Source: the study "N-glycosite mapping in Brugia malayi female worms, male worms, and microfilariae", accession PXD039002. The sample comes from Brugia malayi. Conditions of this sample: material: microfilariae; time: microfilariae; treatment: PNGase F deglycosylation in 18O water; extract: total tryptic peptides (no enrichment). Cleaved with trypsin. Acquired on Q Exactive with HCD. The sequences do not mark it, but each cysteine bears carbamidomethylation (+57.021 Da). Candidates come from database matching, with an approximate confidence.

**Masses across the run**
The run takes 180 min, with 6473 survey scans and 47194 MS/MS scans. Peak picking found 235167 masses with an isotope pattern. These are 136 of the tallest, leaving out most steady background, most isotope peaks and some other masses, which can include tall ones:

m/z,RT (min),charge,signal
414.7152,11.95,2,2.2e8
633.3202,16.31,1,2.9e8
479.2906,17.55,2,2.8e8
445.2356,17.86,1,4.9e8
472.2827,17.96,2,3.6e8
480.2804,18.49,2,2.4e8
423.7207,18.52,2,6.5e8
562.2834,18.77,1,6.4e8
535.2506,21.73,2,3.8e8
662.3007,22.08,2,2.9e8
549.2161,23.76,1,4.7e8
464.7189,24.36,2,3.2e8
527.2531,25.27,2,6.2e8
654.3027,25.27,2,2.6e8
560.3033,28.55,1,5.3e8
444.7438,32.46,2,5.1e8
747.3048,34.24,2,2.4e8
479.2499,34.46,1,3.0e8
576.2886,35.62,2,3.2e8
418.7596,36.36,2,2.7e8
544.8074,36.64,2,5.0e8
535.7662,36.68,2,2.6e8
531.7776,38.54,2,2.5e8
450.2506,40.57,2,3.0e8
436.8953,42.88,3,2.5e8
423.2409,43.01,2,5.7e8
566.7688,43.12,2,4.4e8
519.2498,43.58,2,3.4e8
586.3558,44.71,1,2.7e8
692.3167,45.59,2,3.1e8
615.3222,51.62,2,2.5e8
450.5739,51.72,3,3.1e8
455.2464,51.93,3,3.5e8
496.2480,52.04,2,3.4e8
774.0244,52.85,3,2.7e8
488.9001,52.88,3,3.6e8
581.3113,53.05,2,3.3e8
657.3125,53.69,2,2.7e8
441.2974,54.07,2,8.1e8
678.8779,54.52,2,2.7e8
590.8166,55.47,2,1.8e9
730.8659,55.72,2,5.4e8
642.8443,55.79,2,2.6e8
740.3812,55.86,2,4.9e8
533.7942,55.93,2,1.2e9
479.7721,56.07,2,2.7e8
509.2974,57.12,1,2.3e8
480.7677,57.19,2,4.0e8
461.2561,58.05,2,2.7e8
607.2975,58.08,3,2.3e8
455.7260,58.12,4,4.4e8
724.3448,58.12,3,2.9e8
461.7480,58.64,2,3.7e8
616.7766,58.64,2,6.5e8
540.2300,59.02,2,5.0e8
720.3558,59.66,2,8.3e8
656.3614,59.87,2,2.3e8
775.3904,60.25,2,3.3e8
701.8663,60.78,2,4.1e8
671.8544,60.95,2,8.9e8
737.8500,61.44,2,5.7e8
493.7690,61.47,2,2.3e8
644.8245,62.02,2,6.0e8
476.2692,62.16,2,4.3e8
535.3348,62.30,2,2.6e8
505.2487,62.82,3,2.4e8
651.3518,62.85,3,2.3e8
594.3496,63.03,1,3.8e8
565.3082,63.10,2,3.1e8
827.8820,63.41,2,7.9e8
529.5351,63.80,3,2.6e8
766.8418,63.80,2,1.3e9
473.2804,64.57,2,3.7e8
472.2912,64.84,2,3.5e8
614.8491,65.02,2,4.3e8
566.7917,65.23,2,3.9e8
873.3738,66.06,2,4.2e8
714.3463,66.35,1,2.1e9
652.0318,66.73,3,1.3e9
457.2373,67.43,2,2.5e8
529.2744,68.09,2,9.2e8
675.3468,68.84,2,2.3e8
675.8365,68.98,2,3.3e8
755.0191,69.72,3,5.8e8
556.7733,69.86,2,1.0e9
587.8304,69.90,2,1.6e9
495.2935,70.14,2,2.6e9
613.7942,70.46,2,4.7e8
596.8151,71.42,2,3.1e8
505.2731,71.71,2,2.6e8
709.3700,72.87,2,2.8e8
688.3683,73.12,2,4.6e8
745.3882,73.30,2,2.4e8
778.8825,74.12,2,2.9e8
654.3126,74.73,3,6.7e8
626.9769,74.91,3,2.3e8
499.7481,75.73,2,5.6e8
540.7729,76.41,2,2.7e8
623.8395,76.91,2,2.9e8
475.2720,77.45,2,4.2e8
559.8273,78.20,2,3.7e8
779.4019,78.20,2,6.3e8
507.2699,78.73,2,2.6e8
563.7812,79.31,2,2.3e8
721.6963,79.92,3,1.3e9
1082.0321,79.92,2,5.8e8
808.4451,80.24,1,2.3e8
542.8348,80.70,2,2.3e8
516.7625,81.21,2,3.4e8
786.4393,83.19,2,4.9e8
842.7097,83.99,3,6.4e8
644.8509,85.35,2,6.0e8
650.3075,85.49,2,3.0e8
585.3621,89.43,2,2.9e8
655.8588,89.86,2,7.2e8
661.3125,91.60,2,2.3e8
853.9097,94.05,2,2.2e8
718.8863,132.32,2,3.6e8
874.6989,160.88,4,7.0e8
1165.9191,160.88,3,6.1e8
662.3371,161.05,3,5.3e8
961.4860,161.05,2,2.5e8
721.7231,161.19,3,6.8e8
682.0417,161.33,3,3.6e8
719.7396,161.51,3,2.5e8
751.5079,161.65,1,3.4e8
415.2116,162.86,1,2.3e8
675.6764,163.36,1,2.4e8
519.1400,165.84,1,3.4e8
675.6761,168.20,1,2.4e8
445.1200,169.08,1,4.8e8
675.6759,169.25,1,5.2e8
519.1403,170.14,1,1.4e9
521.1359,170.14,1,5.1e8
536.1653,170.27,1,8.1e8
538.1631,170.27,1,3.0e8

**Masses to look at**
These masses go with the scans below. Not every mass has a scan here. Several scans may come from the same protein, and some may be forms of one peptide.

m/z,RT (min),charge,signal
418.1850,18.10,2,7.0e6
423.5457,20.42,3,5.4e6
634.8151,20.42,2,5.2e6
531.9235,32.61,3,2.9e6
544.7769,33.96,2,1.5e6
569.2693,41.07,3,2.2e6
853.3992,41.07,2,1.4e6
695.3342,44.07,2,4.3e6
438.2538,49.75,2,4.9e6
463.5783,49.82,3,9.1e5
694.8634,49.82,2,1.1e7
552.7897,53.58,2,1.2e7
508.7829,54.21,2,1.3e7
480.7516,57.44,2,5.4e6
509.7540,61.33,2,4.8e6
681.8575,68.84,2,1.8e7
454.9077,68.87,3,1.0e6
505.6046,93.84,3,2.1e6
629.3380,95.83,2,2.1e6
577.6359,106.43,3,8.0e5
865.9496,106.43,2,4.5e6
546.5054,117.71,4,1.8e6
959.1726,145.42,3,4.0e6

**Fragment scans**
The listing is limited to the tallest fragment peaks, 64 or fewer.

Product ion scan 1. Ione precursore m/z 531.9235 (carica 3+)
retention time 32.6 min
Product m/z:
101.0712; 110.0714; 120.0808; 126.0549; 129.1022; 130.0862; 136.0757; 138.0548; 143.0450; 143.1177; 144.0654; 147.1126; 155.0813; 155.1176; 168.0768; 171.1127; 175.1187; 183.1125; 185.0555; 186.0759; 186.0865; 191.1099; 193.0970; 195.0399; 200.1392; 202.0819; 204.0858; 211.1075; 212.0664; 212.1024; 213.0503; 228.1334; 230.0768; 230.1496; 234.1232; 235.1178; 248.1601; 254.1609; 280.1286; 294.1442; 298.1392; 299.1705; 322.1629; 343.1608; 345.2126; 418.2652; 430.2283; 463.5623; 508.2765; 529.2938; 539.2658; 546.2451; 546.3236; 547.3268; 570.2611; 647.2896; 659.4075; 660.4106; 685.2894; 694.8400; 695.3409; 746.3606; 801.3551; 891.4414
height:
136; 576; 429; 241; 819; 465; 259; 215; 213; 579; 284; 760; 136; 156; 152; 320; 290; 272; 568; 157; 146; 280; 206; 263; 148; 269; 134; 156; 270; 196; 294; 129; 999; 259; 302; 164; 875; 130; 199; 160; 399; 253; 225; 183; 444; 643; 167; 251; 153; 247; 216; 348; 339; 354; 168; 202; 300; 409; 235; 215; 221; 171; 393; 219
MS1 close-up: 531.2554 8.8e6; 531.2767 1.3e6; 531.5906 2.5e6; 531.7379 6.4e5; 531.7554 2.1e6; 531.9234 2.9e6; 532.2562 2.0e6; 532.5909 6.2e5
What it could be: {"RPNSDDSSNLYPTK": "99%"}
From: K Homology domain-containing protein (Bm11304, A0A4E9F0T3)
Explained peaks: 129.1022 y1-H2O; 130.0862 y1-NH3; 136.0757 immonium Y; 147.1126 y1; 230.1496 y2-H2O; 248.1601 y2; 254.1609 b2; 345.2126 y3; 508.2765 y4; 570.2611 b5; 685.2894 b6

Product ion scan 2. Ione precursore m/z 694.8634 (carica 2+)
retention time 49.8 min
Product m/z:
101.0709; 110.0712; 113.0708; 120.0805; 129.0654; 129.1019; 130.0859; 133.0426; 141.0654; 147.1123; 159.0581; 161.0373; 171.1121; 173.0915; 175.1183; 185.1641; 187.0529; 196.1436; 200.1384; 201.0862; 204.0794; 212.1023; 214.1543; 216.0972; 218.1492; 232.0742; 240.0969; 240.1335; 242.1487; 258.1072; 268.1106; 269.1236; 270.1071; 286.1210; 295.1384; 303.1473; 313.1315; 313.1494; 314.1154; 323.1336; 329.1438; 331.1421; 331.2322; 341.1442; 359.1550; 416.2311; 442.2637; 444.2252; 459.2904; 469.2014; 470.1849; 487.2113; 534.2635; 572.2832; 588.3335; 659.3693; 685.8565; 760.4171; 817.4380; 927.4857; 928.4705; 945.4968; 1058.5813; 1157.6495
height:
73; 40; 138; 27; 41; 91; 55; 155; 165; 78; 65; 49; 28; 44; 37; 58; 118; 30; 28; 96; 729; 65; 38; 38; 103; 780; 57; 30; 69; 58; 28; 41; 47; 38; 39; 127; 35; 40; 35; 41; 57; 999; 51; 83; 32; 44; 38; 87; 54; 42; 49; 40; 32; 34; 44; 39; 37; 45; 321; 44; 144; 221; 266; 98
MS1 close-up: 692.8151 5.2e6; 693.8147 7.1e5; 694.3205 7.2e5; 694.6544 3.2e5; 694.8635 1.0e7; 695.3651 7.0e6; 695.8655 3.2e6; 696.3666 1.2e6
What it could be: {"CAVIQGTAEQIAK": "99%"}
From: K Homology domain-containing protein (Bm11304, A0A4E9F0T3)
Explained peaks: 101.0709 immonium Q; 129.1019 y1-H2O; 130.0859 y1-NH3; 133.0426 a1; 147.1123 y1; 171.1121 internal AV; 173.0915 internal TA; 200.1384 y2-H2O; 201.0862 internal AE; 204.0794 a2; 214.1543 internal IQ-CO; 218.1492 y2; 232.0742 b2; 240.0969 internal EQ-H2O; 242.1487 internal IQ; 258.1072 internal EQ; 303.1473 a3; 313.1315 b3-H2O; 329.1438 internal AEQ; 331.1421 b3; 331.2322 y3; 359.1550 internal GTAE; 416.2311 a4; 442.2637 y4-NH3; 444.2252 b4; 459.2904 y4; 572.2832 b5; 588.3335 y5; 659.3693 y6; 685.8565 parent-H2O²⁺; 760.4171 y7; 817.4380 y8; 927.4857 y9-H2O; 928.4705 y9-NH3; 945.4968 y9; 1058.5813 y10; 1157.6495 y11

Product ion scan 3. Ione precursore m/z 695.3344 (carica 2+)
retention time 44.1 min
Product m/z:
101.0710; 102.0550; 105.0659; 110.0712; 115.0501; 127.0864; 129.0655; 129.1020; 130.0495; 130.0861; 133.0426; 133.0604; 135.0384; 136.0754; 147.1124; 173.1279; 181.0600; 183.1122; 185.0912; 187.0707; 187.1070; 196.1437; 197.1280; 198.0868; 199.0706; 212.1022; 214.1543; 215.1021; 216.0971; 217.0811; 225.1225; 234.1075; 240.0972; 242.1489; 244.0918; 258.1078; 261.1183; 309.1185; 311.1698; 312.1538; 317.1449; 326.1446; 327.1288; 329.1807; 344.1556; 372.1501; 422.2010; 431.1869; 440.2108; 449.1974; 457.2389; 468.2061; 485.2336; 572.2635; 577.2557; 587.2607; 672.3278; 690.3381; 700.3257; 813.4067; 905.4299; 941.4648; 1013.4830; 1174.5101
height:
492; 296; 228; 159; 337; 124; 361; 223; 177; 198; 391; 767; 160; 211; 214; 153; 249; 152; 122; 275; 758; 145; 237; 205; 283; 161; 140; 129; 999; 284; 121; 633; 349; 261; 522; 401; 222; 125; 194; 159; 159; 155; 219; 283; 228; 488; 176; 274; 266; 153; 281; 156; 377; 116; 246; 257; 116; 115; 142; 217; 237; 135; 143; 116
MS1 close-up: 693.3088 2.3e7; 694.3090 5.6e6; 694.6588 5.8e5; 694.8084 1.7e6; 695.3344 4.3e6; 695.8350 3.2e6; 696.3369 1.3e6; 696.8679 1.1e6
What it could be: {"GGEQISQIQSQTN": "99%"}
From: K Homology domain-containing protein (Bm11304, A0A4E9F0T3)
Explained peaks: 101.0710 immonium Q; 102.0550 immonium E; 115.0501 b2; 133.0604 y1; 216.0971 a3; 217.0811 y2-NH3; 234.1075 y2; 244.0918 b3; 311.1698 internal QIS-H2O; 317.1449 internal SQT; 329.1807 internal QIS; 344.1556 y3-H2O; 372.1501 b4; 431.1869 y4-H2O; 449.1974 y4; 457.2389 a5; 468.2061 b5-NH3; 485.2336 b5; 572.2635 b6; 577.2557 y5; 672.3278 y6-H2O; 690.3381 y6; 700.3257 b7; 813.4067 b8; 905.4299 y8; 941.4648 b9

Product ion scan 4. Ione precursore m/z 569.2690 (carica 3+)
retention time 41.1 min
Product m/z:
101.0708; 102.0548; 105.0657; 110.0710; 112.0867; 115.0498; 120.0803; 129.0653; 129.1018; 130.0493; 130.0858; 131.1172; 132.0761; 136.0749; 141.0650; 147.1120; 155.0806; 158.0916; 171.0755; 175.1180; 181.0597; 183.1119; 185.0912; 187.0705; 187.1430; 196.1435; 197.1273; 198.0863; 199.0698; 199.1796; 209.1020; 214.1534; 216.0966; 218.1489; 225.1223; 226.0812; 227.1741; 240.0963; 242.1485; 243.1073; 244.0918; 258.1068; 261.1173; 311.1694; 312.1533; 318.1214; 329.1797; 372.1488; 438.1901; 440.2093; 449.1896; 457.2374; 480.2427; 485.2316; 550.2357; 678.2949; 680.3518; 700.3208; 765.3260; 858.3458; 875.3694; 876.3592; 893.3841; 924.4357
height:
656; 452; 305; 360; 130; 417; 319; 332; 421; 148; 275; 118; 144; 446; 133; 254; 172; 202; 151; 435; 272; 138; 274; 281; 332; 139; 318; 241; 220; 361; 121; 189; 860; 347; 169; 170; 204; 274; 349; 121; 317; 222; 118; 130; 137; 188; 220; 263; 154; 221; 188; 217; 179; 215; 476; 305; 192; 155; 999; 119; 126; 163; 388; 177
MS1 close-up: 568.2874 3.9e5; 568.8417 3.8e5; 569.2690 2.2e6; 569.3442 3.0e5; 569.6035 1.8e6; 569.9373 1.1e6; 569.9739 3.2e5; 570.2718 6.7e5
Relative to scan 3, the neutral mass is about 316.13 Da heavier. Shared peaks include that scan's b2, b3, b4, b5 and b7. Shifted by that mass: that scan's y1 to 449.1896 (y3 here), y2 to 550.2357 (y4 here), y4 to 765.3260 (y6 here), y5 to 893.3841 (y7 here).
What it could be: {"GGEQISQIQSQTNCR": "99%"}
From: K Homology domain-containing protein (Bm11304, A0A4E9F0T3)
Explained peaks: 101.0708 immonium Q; 102.0548 immonium E; 112.0867 immonium R-NH3; 115.0498 b2; 158.0916 y1-NH3; 175.1180 y1; 216.0966 a3; 226.0812 b3-H2O; 244.0918 b3; 311.1694 internal QIS-H2O; 318.1214 y2-NH3; 329.1797 internal QIS; 372.1488 b4; 438.1901 y7-H2O²⁺; 449.1896 y3; 457.2374 a5; 485.2316 b5; 550.2357 y4; 678.2949 y5; 700.3208 b7; 765.3260 y6; 875.3694 y7-H2O; 876.3592 y7-NH3; 893.3841 y7; 924.4357 b9-NH3

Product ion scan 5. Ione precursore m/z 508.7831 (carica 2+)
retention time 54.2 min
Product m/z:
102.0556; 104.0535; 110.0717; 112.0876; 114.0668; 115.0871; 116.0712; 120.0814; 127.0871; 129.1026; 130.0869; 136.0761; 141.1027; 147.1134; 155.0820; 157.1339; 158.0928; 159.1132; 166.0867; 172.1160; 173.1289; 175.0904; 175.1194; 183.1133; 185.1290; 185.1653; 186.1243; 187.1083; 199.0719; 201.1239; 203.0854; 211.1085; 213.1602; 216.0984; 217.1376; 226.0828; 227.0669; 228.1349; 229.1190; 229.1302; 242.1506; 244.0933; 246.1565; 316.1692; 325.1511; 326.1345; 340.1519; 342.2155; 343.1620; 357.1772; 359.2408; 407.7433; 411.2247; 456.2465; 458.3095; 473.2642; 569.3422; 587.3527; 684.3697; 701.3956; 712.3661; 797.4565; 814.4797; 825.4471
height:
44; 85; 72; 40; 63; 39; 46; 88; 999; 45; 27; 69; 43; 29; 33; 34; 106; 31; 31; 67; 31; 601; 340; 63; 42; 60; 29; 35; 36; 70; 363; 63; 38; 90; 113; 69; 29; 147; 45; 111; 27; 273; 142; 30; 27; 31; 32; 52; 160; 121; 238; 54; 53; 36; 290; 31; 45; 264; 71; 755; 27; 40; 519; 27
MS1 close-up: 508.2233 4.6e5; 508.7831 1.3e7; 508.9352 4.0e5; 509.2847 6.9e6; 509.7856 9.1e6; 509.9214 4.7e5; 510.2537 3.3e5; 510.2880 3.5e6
What it could be: {"AMINEVIAR": "99%"}
From: K Homology domain-containing protein (Bm11304, A0A4E9F0T3)
Explained peaks: 102.0556 immonium E; 104.0535 immonium M; 112.0876 immonium R-NH3; 157.1339 internal IA-CO; 158.0928 y1-NH3; 175.0904 a2; 175.1194 y1; 185.1290 internal IA; 185.1653 internal VI-CO; 201.1239 internal EV-CO; 203.0854 b2; 211.1085 internal EV-H2O; 213.1602 internal VI; 216.0984 internal NE-CO; 226.0828 internal NE-H2O; 228.1349 internal IN; 229.1190 internal EV; 229.1302 y2-NH3; 244.0933 internal NE; 246.1565 y2; 316.1692 b3; 325.1511 internal NEV-H2O; 342.2155 y3-NH3; 343.1620 internal NEV; 357.1772 internal INE; 359.2408 y3; 407.7433 y7²⁺; 456.2465 internal INEV; 458.3095 y4; 473.2642 y8²⁺; 569.3422 y5-H2O; 587.3527 y5; 684.3697 y6-NH3; 701.3956 y6; 797.4565 y7-NH3; 814.4797 y7

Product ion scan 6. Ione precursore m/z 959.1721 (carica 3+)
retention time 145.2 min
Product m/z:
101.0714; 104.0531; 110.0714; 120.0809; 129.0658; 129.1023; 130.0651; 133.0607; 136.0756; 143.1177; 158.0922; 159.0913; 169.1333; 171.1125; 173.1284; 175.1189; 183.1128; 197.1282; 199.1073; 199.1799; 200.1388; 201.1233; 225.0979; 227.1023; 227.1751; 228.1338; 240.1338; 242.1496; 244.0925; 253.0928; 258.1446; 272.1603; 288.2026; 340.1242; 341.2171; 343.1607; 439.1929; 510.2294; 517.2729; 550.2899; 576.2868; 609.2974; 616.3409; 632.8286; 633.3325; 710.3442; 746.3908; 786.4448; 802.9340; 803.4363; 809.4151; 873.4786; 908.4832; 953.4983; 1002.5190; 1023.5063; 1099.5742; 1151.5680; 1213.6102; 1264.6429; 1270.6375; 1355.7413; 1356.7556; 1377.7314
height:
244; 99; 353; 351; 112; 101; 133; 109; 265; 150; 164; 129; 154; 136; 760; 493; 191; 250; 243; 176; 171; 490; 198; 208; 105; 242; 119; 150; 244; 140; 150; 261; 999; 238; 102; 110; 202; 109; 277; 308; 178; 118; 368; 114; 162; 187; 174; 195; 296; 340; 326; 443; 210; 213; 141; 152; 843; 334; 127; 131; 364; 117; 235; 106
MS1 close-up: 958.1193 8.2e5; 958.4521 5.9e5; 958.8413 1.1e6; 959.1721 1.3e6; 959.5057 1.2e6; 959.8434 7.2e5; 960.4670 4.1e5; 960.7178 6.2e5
What it could be: {"TVAVSHDVVDQILNLGNPESGIVNDLR at M+1": "99%"}
From: MICOS complex subunit MIC19 (Bma-chch-3, A0A4E9FJ63)
Explained peaks: 101.0714 immonium Q; 110.0714 immonium H; 143.1177 internal VA-CO; 158.0922 y1-NH3; 171.1125 internal VA; 173.1284 a2; 175.1189 y1; 183.1128 b2-H2O; 199.1073 internal PE-CO; 199.1799 internal IL-CO; 200.1388 internal LN-CO; 201.1233 b2; 225.0979 internal SH; 227.1023 internal PE; 227.1751 internal IL; 228.1338 internal LN; 240.1338 internal AVS-H2O; 242.1496 internal QI; 244.0925 internal DQ; 253.0928 internal HD; 258.1446 internal AVS; 272.1603 b3; 288.2026 y2; 340.1242 internal SHD; 341.2171 internal ILN; 343.1607 internal VDQ; 439.1929 internal VSHD; 517.2729 y4; 550.2899 y10²⁺; 576.2868 b11²⁺; 616.3409 y5; 632.8286 b12²⁺; 633.3325 b12²⁺ iso1; 710.3442 b7; 746.3908 b14²⁺; 786.4448 y7; 802.9340 b15²⁺; 803.4363 b15²⁺ iso1; 809.4151 b8; 873.4786 y8; 908.4832 b9; 1002.5190 y9; 1023.5063 b10; 1099.5742 y10; 1151.5680 b11; 1213.6102 y11; 1264.6429 b12; 1270.6375 y12; 1377.7314 b13

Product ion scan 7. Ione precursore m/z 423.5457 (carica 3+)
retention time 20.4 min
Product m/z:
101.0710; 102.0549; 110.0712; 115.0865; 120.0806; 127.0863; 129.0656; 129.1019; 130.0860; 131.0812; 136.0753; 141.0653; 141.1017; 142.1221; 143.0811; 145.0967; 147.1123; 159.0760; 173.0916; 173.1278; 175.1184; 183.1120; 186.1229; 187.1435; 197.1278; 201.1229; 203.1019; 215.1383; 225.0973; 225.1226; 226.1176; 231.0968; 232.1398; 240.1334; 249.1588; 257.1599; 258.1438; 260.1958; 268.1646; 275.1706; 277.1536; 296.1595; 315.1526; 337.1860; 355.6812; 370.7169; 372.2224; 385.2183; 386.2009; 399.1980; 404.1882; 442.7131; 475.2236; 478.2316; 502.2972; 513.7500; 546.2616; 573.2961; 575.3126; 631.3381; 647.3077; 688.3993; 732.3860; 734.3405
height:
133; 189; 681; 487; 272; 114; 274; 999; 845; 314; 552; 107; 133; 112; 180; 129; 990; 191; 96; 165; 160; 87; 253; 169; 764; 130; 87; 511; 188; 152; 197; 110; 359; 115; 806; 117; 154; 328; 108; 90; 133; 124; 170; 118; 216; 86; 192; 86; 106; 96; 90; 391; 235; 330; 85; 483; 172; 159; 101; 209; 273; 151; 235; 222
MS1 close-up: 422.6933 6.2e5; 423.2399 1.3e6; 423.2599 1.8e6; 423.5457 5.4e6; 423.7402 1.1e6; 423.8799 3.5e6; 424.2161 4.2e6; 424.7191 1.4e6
What it could be: {"ELAASSHSNPQK": "99%"}
From: K Homology domain-containing protein (Bm11304, A0A4E9F0T3)
Explained peaks: 101.0710 immonium Q; 102.0549 a1; 110.0712 immonium H; 129.1019 y1-H2O; 130.0860 y1-NH3; 147.1123 y1; 215.1383 a2; 225.1226 b2-H2O; 257.1599 y2-H2O; 258.1438 y2-NH3; 275.1706 y2; 296.1595 b3-H2O; 355.6812 y6²⁺; 372.2224 y3; 399.1980 y7²⁺; 442.7131 y8²⁺; 478.2316 y9²⁺; 513.7500 y10²⁺; 573.2961 y5

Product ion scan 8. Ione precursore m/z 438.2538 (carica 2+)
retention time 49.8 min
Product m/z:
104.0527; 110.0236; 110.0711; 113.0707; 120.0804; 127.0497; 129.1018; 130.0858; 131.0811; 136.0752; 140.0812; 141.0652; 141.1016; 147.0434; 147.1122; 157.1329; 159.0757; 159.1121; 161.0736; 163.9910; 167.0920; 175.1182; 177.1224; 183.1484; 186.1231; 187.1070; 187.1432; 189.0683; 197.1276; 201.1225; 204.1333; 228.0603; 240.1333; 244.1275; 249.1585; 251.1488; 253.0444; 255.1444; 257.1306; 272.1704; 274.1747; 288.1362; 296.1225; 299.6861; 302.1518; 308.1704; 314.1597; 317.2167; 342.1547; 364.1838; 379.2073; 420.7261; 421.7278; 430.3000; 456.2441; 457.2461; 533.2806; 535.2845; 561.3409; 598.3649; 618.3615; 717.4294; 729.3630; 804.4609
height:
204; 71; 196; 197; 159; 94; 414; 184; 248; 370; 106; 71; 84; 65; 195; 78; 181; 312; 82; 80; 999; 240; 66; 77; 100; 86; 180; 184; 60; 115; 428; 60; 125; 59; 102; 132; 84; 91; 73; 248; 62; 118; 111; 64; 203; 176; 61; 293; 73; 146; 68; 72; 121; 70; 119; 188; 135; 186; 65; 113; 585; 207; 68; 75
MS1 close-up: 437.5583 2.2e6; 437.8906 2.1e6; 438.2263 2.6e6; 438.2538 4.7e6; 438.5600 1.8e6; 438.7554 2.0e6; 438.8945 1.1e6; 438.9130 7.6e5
What it could be: {"ASVGMIIGK": "99%"}
From: K Homology domain-containing protein (Bm11304, A0A4E9F0T3)
Explained peaks: 104.0527 immonium M; 129.1018 y1-H2O; 130.0858 y1-NH3; 131.0811 a2; 141.0652 b2-H2O; 147.1122 y1; 159.0757 b2; 186.1231 y2-H2O; 187.1070 y2-NH3; 204.1333 y2; 240.1333 b3-H2O; 244.1275 internal SVG; 288.1362 internal VGM; 302.1518 internal GMI; 317.2167 y3; 430.3000 y4; 561.3409 y5; 618.3615 y6; 717.4294 y7; 804.4609 y8

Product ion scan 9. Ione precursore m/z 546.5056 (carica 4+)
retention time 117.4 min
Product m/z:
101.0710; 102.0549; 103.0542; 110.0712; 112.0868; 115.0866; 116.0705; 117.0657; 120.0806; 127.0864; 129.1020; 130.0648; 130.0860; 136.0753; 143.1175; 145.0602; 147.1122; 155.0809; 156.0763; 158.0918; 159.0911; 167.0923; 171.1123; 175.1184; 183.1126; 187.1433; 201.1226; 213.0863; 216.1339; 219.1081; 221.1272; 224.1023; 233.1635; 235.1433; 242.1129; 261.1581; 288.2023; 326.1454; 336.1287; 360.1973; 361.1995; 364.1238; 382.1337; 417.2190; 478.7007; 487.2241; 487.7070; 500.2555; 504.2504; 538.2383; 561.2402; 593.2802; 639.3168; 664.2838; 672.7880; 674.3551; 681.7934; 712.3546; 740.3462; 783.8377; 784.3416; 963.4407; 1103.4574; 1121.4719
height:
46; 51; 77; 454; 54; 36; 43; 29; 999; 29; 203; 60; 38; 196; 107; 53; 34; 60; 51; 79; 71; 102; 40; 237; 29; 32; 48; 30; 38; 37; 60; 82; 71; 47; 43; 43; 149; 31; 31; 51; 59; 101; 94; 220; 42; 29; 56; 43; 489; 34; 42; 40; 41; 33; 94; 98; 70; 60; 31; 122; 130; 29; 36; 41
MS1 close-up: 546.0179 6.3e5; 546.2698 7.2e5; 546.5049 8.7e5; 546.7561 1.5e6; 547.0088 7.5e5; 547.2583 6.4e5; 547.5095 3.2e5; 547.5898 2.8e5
What it could be: {"EDHPPGHFGFPGSFGISGGQR": "99%"}
From: K Homology domain-containing protein (Bm11304, A0A4E9F0T3)
Explained peaks: 101.0710 immonium Q; 102.0549 a1; 110.0712 immonium H; 112.0868 immonium R-NH3; 117.0657 internal GS-CO; 120.0806 immonium F; 127.0864 internal PG-CO; 143.1175 internal GI-CO; 145.0602 internal GS; 155.0809 internal PG; 158.0918 y1-NH3; 171.1123 internal GI; 175.1184 y1; 183.1126 internal IS-H2O; 201.1226 internal IS; 224.1023 internal PGS-H2O; 242.1129 internal PGS; 360.1973 y3; 364.1238 b3-H2O; 382.1337 b3; 417.2190 y4; 478.7007 b9-H2O²⁺; 487.2241 y5-NH3; 487.7070 b9²⁺; 504.2504 y5; 561.2402 b10²⁺; 593.2802 internal PPGHFG; 672.7880 b13-H2O²⁺; 674.3551 y7; 681.7934 b13²⁺; 783.8377 b15²⁺; 784.3416 b15²⁺ iso1; 1103.4574 b10-H2O; 1121.4719 b10

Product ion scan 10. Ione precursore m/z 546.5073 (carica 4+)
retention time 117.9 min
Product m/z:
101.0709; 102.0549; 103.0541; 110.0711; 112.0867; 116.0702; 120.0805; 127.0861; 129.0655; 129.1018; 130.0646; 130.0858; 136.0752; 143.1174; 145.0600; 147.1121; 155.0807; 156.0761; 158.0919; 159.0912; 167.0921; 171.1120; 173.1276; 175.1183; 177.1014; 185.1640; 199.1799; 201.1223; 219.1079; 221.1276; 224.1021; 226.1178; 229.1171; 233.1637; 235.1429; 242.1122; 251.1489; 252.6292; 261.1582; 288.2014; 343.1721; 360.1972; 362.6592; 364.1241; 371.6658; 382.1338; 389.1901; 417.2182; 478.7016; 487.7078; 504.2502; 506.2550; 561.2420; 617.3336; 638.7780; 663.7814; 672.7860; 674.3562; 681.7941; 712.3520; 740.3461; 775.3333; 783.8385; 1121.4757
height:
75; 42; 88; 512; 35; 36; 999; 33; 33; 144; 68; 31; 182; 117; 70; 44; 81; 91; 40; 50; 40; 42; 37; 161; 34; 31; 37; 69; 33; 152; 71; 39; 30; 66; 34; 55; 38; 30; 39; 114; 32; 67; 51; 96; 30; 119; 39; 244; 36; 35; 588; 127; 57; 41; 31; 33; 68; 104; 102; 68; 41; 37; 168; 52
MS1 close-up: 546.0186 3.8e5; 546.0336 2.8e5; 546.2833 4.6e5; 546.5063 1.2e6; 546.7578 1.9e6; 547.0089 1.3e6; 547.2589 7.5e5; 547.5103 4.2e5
Same precursor as scan 9. Shared peaks include that scan's b10²⁺, b13²⁺, b15²⁺, y1, y3, y4, y5 and y7.
What it could be: {"EDHPPGHFGFPGSFGISGGQR": "99%"}
From: K Homology domain-containing protein (Bm11304, A0A4E9F0T3)
Explained peaks: 101.0709 immonium Q; 102.0549 a1; 110.0711 immonium H; 112.0867 immonium R-NH3; 120.0805 immonium F; 127.0861 internal PG-CO; 143.1174 internal GI-CO; 145.0600 internal GS; 155.0807 internal PG; 158.0919 y1-NH3; 171.1120 internal GI; 173.1276 internal IS-CO; 175.1183 y1; 201.1223 internal IS; 224.1021 internal PGS-H2O; 242.1122 internal PGS; 252.6292 y5²⁺; 343.1721 y3-NH3; 360.1972 y3; 364.1241 b3-H2O; 382.1338 b3; 389.1901 internal HPPG; 417.2182 y4; 478.7016 b9-H2O²⁺; 487.7078 b9²⁺; 504.2502 y5; 561.2420 b10²⁺; 617.3336 y6; 672.7860 b13-H2O²⁺; 674.3562 y7; 681.7941 b13²⁺; 783.8385 b15²⁺; 1121.4757 b10

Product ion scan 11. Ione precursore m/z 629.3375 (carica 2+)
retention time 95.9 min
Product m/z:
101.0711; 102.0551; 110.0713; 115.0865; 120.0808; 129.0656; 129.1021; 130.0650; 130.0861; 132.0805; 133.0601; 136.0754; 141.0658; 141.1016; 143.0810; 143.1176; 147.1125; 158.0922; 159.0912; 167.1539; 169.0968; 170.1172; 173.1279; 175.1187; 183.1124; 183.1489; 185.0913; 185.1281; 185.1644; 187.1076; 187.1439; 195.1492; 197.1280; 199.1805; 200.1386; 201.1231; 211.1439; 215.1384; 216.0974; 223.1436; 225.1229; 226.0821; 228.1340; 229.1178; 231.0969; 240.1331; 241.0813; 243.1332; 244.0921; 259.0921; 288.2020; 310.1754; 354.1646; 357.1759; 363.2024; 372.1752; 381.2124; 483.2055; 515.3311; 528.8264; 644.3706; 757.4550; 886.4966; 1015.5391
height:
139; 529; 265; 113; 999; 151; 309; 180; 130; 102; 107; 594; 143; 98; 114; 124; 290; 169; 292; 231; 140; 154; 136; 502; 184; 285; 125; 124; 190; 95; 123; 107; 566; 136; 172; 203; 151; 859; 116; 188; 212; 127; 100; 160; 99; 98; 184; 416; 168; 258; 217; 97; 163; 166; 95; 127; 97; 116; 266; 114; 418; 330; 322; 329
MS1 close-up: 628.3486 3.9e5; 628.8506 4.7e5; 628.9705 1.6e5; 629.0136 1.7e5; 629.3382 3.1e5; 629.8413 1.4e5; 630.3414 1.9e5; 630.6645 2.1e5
What it could be: {"ELEELENLLR": "99%"}
From: BMA-GEI-4, isoform a (bma-gei-4, A0A0J9XUW5)
Explained peaks: 102.0551 a1; 158.0922 y1-NH3; 175.1187 y1; 215.1384 a2; 225.1229 b2-H2O; 243.1332 b2; 288.2020 y2; 354.1646 b3-H2O; 357.1759 internal LEN; 372.1752 b3; 483.2055 b4-H2O; 515.3311 y4; 644.3706 y5; 757.4550 y6; 886.4966 y7; 1015.5391 y8

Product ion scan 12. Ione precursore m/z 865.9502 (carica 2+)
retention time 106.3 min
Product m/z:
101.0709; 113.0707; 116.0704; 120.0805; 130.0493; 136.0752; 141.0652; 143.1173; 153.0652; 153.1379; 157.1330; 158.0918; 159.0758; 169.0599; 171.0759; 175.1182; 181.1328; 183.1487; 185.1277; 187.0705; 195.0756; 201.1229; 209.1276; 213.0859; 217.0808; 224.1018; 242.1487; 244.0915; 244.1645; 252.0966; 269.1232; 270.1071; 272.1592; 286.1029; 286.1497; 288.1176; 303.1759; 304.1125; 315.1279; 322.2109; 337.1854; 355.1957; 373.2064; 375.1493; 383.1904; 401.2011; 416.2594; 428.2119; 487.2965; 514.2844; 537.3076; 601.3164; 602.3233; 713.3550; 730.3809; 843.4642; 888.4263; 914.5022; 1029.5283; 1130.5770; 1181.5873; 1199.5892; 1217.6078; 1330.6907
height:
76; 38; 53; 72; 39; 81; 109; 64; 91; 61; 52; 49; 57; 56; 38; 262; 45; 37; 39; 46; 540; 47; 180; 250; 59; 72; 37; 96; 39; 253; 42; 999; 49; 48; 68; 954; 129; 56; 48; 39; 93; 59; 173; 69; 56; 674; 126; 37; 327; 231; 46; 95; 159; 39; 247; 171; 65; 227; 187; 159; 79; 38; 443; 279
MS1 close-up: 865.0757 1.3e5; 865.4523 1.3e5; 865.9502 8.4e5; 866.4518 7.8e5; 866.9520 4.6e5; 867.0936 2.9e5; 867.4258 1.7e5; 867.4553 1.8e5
What it could be: {"(ac)-STGIISTDAIQDALQR": "99%"}
From: K Homology domain-containing protein (Bm11304, A0A4E9F0T3)
Explained peaks: 101.0709 immonium Q; 130.0493 b1; 141.0652 internal TG-H2O; 157.1330 internal AI-CO; 158.0918 y1-NH3; 159.0758 internal TG; 175.1182 y1; 185.1277 internal AI; 187.0705 internal DA; 201.1229 internal IS; 213.0859 b2-H2O; 217.0808 internal TD; 242.1487 internal IQ; 244.0915 internal QD; 270.1071 b3-H2O; 272.1592 internal TGI; 286.1029 internal STD-H2O; 286.1497 y2-NH3; 288.1176 b3; 303.1759 y2; 304.1125 internal STD; 315.1279 internal QDA; 373.2064 a4; 375.1493 internal STDA; 383.1904 b4-H2O; 401.2011 b4; 416.2594 y3; 428.2119 internal DAIQ; 487.2965 y4; 514.2844 b5; 601.3164 b6; 602.3233 y5; 713.3550 y6-NH3; 730.3809 y6; 843.4642 y7; 888.4263 b9; 914.5022 y8; 1029.5283 y9; 1130.5770 y10; 1199.5892 y11-H2O; 1217.6078 y11; 1330.6907 y12

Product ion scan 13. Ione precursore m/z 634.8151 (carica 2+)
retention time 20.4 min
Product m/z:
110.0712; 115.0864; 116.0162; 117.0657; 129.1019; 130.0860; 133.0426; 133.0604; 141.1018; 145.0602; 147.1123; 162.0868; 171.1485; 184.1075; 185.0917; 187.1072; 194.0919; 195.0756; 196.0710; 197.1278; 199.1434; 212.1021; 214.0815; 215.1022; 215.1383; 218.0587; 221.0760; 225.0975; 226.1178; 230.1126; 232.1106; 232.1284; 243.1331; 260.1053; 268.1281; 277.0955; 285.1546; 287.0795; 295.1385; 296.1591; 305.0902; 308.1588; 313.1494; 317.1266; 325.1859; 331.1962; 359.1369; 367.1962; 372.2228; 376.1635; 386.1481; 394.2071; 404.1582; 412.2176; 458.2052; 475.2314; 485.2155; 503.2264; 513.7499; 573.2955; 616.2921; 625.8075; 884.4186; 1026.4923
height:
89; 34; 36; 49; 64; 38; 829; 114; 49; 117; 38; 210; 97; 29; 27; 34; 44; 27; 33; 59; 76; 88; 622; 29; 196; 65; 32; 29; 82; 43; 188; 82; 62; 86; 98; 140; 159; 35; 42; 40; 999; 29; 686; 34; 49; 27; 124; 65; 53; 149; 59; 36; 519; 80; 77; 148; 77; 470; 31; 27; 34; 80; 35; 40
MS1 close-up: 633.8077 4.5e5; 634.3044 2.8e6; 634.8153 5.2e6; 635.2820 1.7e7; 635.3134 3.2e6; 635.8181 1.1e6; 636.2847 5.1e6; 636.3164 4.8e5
The same neutral mass as scan 7, at another charge and at about the same time. Recurring here: that scan's y1, y3, y5 and y10²⁺.
What it could be: {"ELAASSHSNPQK": "90%"}
From: K Homology domain-containing protein (Bm11304, A0A4E9F0T3)
Explained peaks: 110.0712 immonium H; 129.1019 y1-H2O; 130.0860 y1-NH3; 147.1123 y1; 215.1383 a2; 243.1331 b2; 296.1591 b3-H2O; 367.1962 b4-H2O; 372.2228 y3; 513.7499 y10²⁺; 573.2955 y5; 625.8075 parent-H2O²⁺; 884.4186 y8; 1026.4923 y10

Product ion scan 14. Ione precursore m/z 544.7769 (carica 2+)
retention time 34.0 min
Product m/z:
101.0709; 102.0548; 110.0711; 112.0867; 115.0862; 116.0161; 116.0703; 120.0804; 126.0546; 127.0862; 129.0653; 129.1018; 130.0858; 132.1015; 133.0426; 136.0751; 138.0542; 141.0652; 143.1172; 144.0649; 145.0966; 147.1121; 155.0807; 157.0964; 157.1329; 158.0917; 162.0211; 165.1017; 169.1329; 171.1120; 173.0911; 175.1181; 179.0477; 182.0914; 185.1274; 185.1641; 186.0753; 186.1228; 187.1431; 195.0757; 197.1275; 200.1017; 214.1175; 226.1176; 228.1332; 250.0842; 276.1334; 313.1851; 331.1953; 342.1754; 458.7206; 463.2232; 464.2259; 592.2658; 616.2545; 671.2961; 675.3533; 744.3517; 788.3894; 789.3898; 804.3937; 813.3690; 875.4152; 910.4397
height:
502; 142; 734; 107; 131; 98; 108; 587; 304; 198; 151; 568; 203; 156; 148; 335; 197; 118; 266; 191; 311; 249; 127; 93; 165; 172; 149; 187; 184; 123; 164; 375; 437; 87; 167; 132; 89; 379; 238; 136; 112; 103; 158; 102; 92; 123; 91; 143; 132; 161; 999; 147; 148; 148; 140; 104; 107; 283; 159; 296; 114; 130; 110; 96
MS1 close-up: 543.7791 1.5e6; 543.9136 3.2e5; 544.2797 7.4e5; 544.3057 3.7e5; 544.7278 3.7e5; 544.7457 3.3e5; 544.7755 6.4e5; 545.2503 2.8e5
What it could be: unassigned

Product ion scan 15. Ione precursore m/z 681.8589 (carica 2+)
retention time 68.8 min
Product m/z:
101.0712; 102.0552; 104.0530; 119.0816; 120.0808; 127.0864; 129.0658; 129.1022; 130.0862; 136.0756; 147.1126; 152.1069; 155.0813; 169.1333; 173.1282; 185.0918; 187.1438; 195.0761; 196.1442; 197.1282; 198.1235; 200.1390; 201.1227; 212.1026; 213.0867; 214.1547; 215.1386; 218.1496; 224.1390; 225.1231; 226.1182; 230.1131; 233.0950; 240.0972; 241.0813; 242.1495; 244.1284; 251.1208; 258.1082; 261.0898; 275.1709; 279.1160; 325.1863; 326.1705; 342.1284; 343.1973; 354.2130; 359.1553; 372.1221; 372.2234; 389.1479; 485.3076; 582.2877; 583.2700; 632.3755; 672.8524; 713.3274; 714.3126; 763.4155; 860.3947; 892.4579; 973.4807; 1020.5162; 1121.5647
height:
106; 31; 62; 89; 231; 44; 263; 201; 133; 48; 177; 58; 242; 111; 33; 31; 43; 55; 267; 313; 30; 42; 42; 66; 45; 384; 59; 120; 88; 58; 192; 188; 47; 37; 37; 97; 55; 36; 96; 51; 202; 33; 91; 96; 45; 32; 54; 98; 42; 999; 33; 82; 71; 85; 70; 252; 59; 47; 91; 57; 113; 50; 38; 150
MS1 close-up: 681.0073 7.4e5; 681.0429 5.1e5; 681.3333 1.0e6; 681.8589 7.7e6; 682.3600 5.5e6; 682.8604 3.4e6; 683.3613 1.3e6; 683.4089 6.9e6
What it could be: {"QITQEMFIPGAK": "99%"}
From: K Homology domain-containing protein (Bm11304, A0A4E9F0T3)
Explained peaks: 101.0712 a1; 102.0552 immonium E; 104.0530 immonium M; 120.0808 immonium F; 127.0864 internal PG-CO; 129.0658 internal GA; 129.1022 y1-H2O; 130.0862 y1-NH3; 147.1126 y1; 155.0813 internal PG; 187.1438 internal IT-CO; 197.1282 internal IT-H2O; 200.1390 y2-H2O; 201.1227 y2-NH3; 212.1026 internal TQ-H2O; 214.1547 a2; 215.1386 internal IT; 218.1496 y2; 224.1390 b2-H2O; 225.1231 b2-NH3; 226.1182 internal PGA; 230.1131 internal TQ; 233.0950 internal EM-CO; 240.0972 internal QE-H2O; 242.1495 b2; 251.1208 internal MF-CO; 258.1082 internal QE; 261.0898 internal EM; 275.1709 y3; 279.1160 internal MF; 325.1863 b3-H2O; 326.1705 b3-NH3; 343.1973 b3; 354.2130 y4-H2O; 359.1553 internal TQE; 372.2234 y4; 389.1479 internal QEM; 485.3076 y5; 582.2877 b5-H2O; 583.2700 b5-NH3; 632.3755 y6; 672.8524 parent-H2O²⁺; 713.3274 b6-H2O; 714.3126 b6-NH3; 763.4155 y7; 860.3947 b7-H2O; 892.4579 y8; 973.4807 b8-H2O; 1020.5162 y9; 1121.5647 y10

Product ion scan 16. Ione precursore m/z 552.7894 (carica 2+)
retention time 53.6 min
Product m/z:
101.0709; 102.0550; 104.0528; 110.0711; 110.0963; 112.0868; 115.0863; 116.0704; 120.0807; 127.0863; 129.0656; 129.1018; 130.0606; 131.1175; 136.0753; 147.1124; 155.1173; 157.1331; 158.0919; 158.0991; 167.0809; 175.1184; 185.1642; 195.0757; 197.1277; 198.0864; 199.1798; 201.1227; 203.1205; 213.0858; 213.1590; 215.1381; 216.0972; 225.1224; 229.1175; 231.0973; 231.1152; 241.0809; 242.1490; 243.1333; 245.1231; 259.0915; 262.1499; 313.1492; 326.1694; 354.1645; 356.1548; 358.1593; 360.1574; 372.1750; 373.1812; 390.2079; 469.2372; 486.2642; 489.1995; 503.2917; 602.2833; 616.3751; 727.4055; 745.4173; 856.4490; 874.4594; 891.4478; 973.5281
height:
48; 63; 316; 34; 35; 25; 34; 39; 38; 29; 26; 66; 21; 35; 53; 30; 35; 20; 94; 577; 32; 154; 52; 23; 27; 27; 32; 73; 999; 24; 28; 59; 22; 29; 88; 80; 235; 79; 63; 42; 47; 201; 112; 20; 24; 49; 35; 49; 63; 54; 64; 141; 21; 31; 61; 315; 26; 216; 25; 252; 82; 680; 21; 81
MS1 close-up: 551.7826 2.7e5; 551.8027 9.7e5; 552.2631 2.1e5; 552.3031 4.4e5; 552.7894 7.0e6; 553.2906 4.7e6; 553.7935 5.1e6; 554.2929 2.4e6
What it could be: {"MVEEILQSR": "99%"}
From: K Homology domain-containing protein (Bm11304, A0A4E9F0T3)
Explained peaks: 101.0709 immonium Q; 102.0550 immonium E; 104.0528 immonium M; 112.0868 immonium R-NH3; 158.0919 y1-NH3; 175.1184 y1; 198.0864 internal QS-H2O; 201.1227 internal VE-CO; 203.1205 a2; 215.1381 internal EI-CO; 216.0972 internal QS; 225.1224 internal EI-H2O; 229.1175 internal VE; 231.0973 internal EE-CO; 231.1152 b2; 241.0809 internal EE-H2O; 242.1490 internal LQ; 243.1333 internal EI; 245.1231 y2-NH3; 259.0915 internal EE; 262.1499 y2; 354.1645 internal EEI-H2O; 358.1593 internal VEE; 360.1574 b3; 372.1750 internal EEI; 373.1812 y3-NH3; 390.2079 y3; 486.2642 y4-NH3; 489.1995 b4; 503.2917 y4; 602.2833 b5; 616.3751 y5; 727.4055 y6-H2O; 745.4173 y6; 856.4490 y7-H2O; 874.4594 y7; 973.5281 y8

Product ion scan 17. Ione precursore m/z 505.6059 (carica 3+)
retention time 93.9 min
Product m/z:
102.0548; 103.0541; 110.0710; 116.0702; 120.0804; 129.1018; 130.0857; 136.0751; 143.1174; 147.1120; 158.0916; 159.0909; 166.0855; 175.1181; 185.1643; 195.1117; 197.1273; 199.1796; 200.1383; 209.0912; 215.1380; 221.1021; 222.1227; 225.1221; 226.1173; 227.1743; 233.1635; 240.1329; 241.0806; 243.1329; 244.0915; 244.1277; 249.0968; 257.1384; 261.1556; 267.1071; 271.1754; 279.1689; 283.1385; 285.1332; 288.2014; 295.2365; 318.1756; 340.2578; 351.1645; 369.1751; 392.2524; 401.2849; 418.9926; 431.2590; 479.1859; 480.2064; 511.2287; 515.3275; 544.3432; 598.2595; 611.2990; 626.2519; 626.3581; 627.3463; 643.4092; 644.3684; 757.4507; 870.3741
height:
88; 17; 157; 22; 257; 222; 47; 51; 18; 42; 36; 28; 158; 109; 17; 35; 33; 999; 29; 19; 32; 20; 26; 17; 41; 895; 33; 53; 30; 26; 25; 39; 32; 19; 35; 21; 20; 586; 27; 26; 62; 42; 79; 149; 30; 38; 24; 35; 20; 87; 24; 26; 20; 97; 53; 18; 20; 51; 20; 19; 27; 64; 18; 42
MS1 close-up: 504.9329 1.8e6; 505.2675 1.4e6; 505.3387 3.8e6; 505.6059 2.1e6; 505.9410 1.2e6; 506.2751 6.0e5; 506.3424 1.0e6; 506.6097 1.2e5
Relative to scan 11, this peptide measures about 257.14 Da heavier. The peaks in common include scan 11's y1, y2, y4, y5 and y6.
What it could be: {"EKELEELENLLR": "90%"}
From: BMA-GEI-4, isoform a (bma-gei-4, A0A0J9XUW5)
Explained peaks: 102.0548 a1; 158.0916 y1-NH3; 175.1181 y1; 240.1329 b2-H2O; 271.1754 y2-NH3; 288.2014 y2; 369.1751 b3-H2O; 401.2849 y3; 515.3275 y4; 611.2990 b5-H2O; 626.3581 y5-H2O; 627.3463 y5-NH3; 644.3684 y5; 757.4507 y6
Looks chimeric with: DPEHFPFVLLGNK, 3+, precursor 504.93. Ions: 147.1120 y1; 261.1556 y2; 318.1756 y3; 431.2590 y4; 479.1859 b4; 544.3432 y5; 626.2519 b5; 643.4092 y6; 870.3741 b7

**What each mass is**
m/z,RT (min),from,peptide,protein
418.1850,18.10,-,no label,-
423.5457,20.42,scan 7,ELAASSHSNPQK,K Homology domain-containing protein (A0A4E9F0T3)
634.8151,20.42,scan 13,ELAASSHSNPQK,K Homology domain-containing protein (A0A4E9F0T3)
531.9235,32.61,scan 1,RPNSDDSSNLYPTK,K Homology domain-containing protein (A0A4E9F0T3)
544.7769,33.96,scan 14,no label,-
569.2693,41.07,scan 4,GGEQISQIQSQTNCR,K Homology domain-containing protein (A0A4E9F0T3)
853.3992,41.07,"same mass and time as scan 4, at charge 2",GGEQISQIQSQTNCR,K Homology domain-containing protein (A0A4E9F0T3)
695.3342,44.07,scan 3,GGEQISQIQSQTN,K Homology domain-containing protein (A0A4E9F0T3)
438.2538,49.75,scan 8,ASVGMIIGK,K Homology domain-containing protein (A0A4E9F0T3)
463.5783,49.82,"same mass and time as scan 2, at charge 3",CAVIQGTAEQIAK,K Homology domain-containing protein (A0A4E9F0T3)
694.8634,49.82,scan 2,CAVIQGTAEQIAK,K Homology domain-containing protein (A0A4E9F0T3)
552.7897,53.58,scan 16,MVEEILQSR,K Homology domain-containing protein (A0A4E9F0T3)
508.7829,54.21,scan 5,AMINEVIAR,K Homology domain-containing protein (A0A4E9F0T3)
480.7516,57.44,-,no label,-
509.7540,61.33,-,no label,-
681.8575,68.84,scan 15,QITQEMFIPGAK,K Homology domain-containing protein (A0A4E9F0T3)
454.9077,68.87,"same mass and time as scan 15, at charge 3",QITQEMFIPGAK,K Homology domain-containing protein (A0A4E9F0T3)
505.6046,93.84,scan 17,EKELEELENLLR,bma-gei-4
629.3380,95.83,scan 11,ELEELENLLR,bma-gei-4
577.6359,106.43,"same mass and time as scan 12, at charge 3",(ac)-STGIISTDAIQDALQR,K Homology domain-containing protein (A0A4E9F0T3)
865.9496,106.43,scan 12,(ac)-STGIISTDAIQDALQR,K Homology domain-containing protein (A0A4E9F0T3)
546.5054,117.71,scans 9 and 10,EDHPPGHFGFPGSFGISGGQR,K Homology domain-containing protein (A0A4E9F0T3)
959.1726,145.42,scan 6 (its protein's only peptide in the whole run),TVAVSHDVVDQILNLGNPESGIVNDLR at M+1,Bma-chch-3 (rests on one peptide)

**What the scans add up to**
- Scans 1, 2, 3, 4, 5, 7, 8, 9, 10, 12, 13, 15 and 16: 11 peptides of K Homology domain-containing protein (Bm11304, A0A4E9F0T3). These scans cover residues 62-77, 80-105, 166-180, 209-217, 241-252, 306-335, 345-353 and 383-395 of its 694 residues.
- Scans 11 and 17: 2 peptides of BMA-GEI-4, isoform a (bma-gei-4, A0A0J9XUW5). These scans cover residues 270-281 of its 645 residues.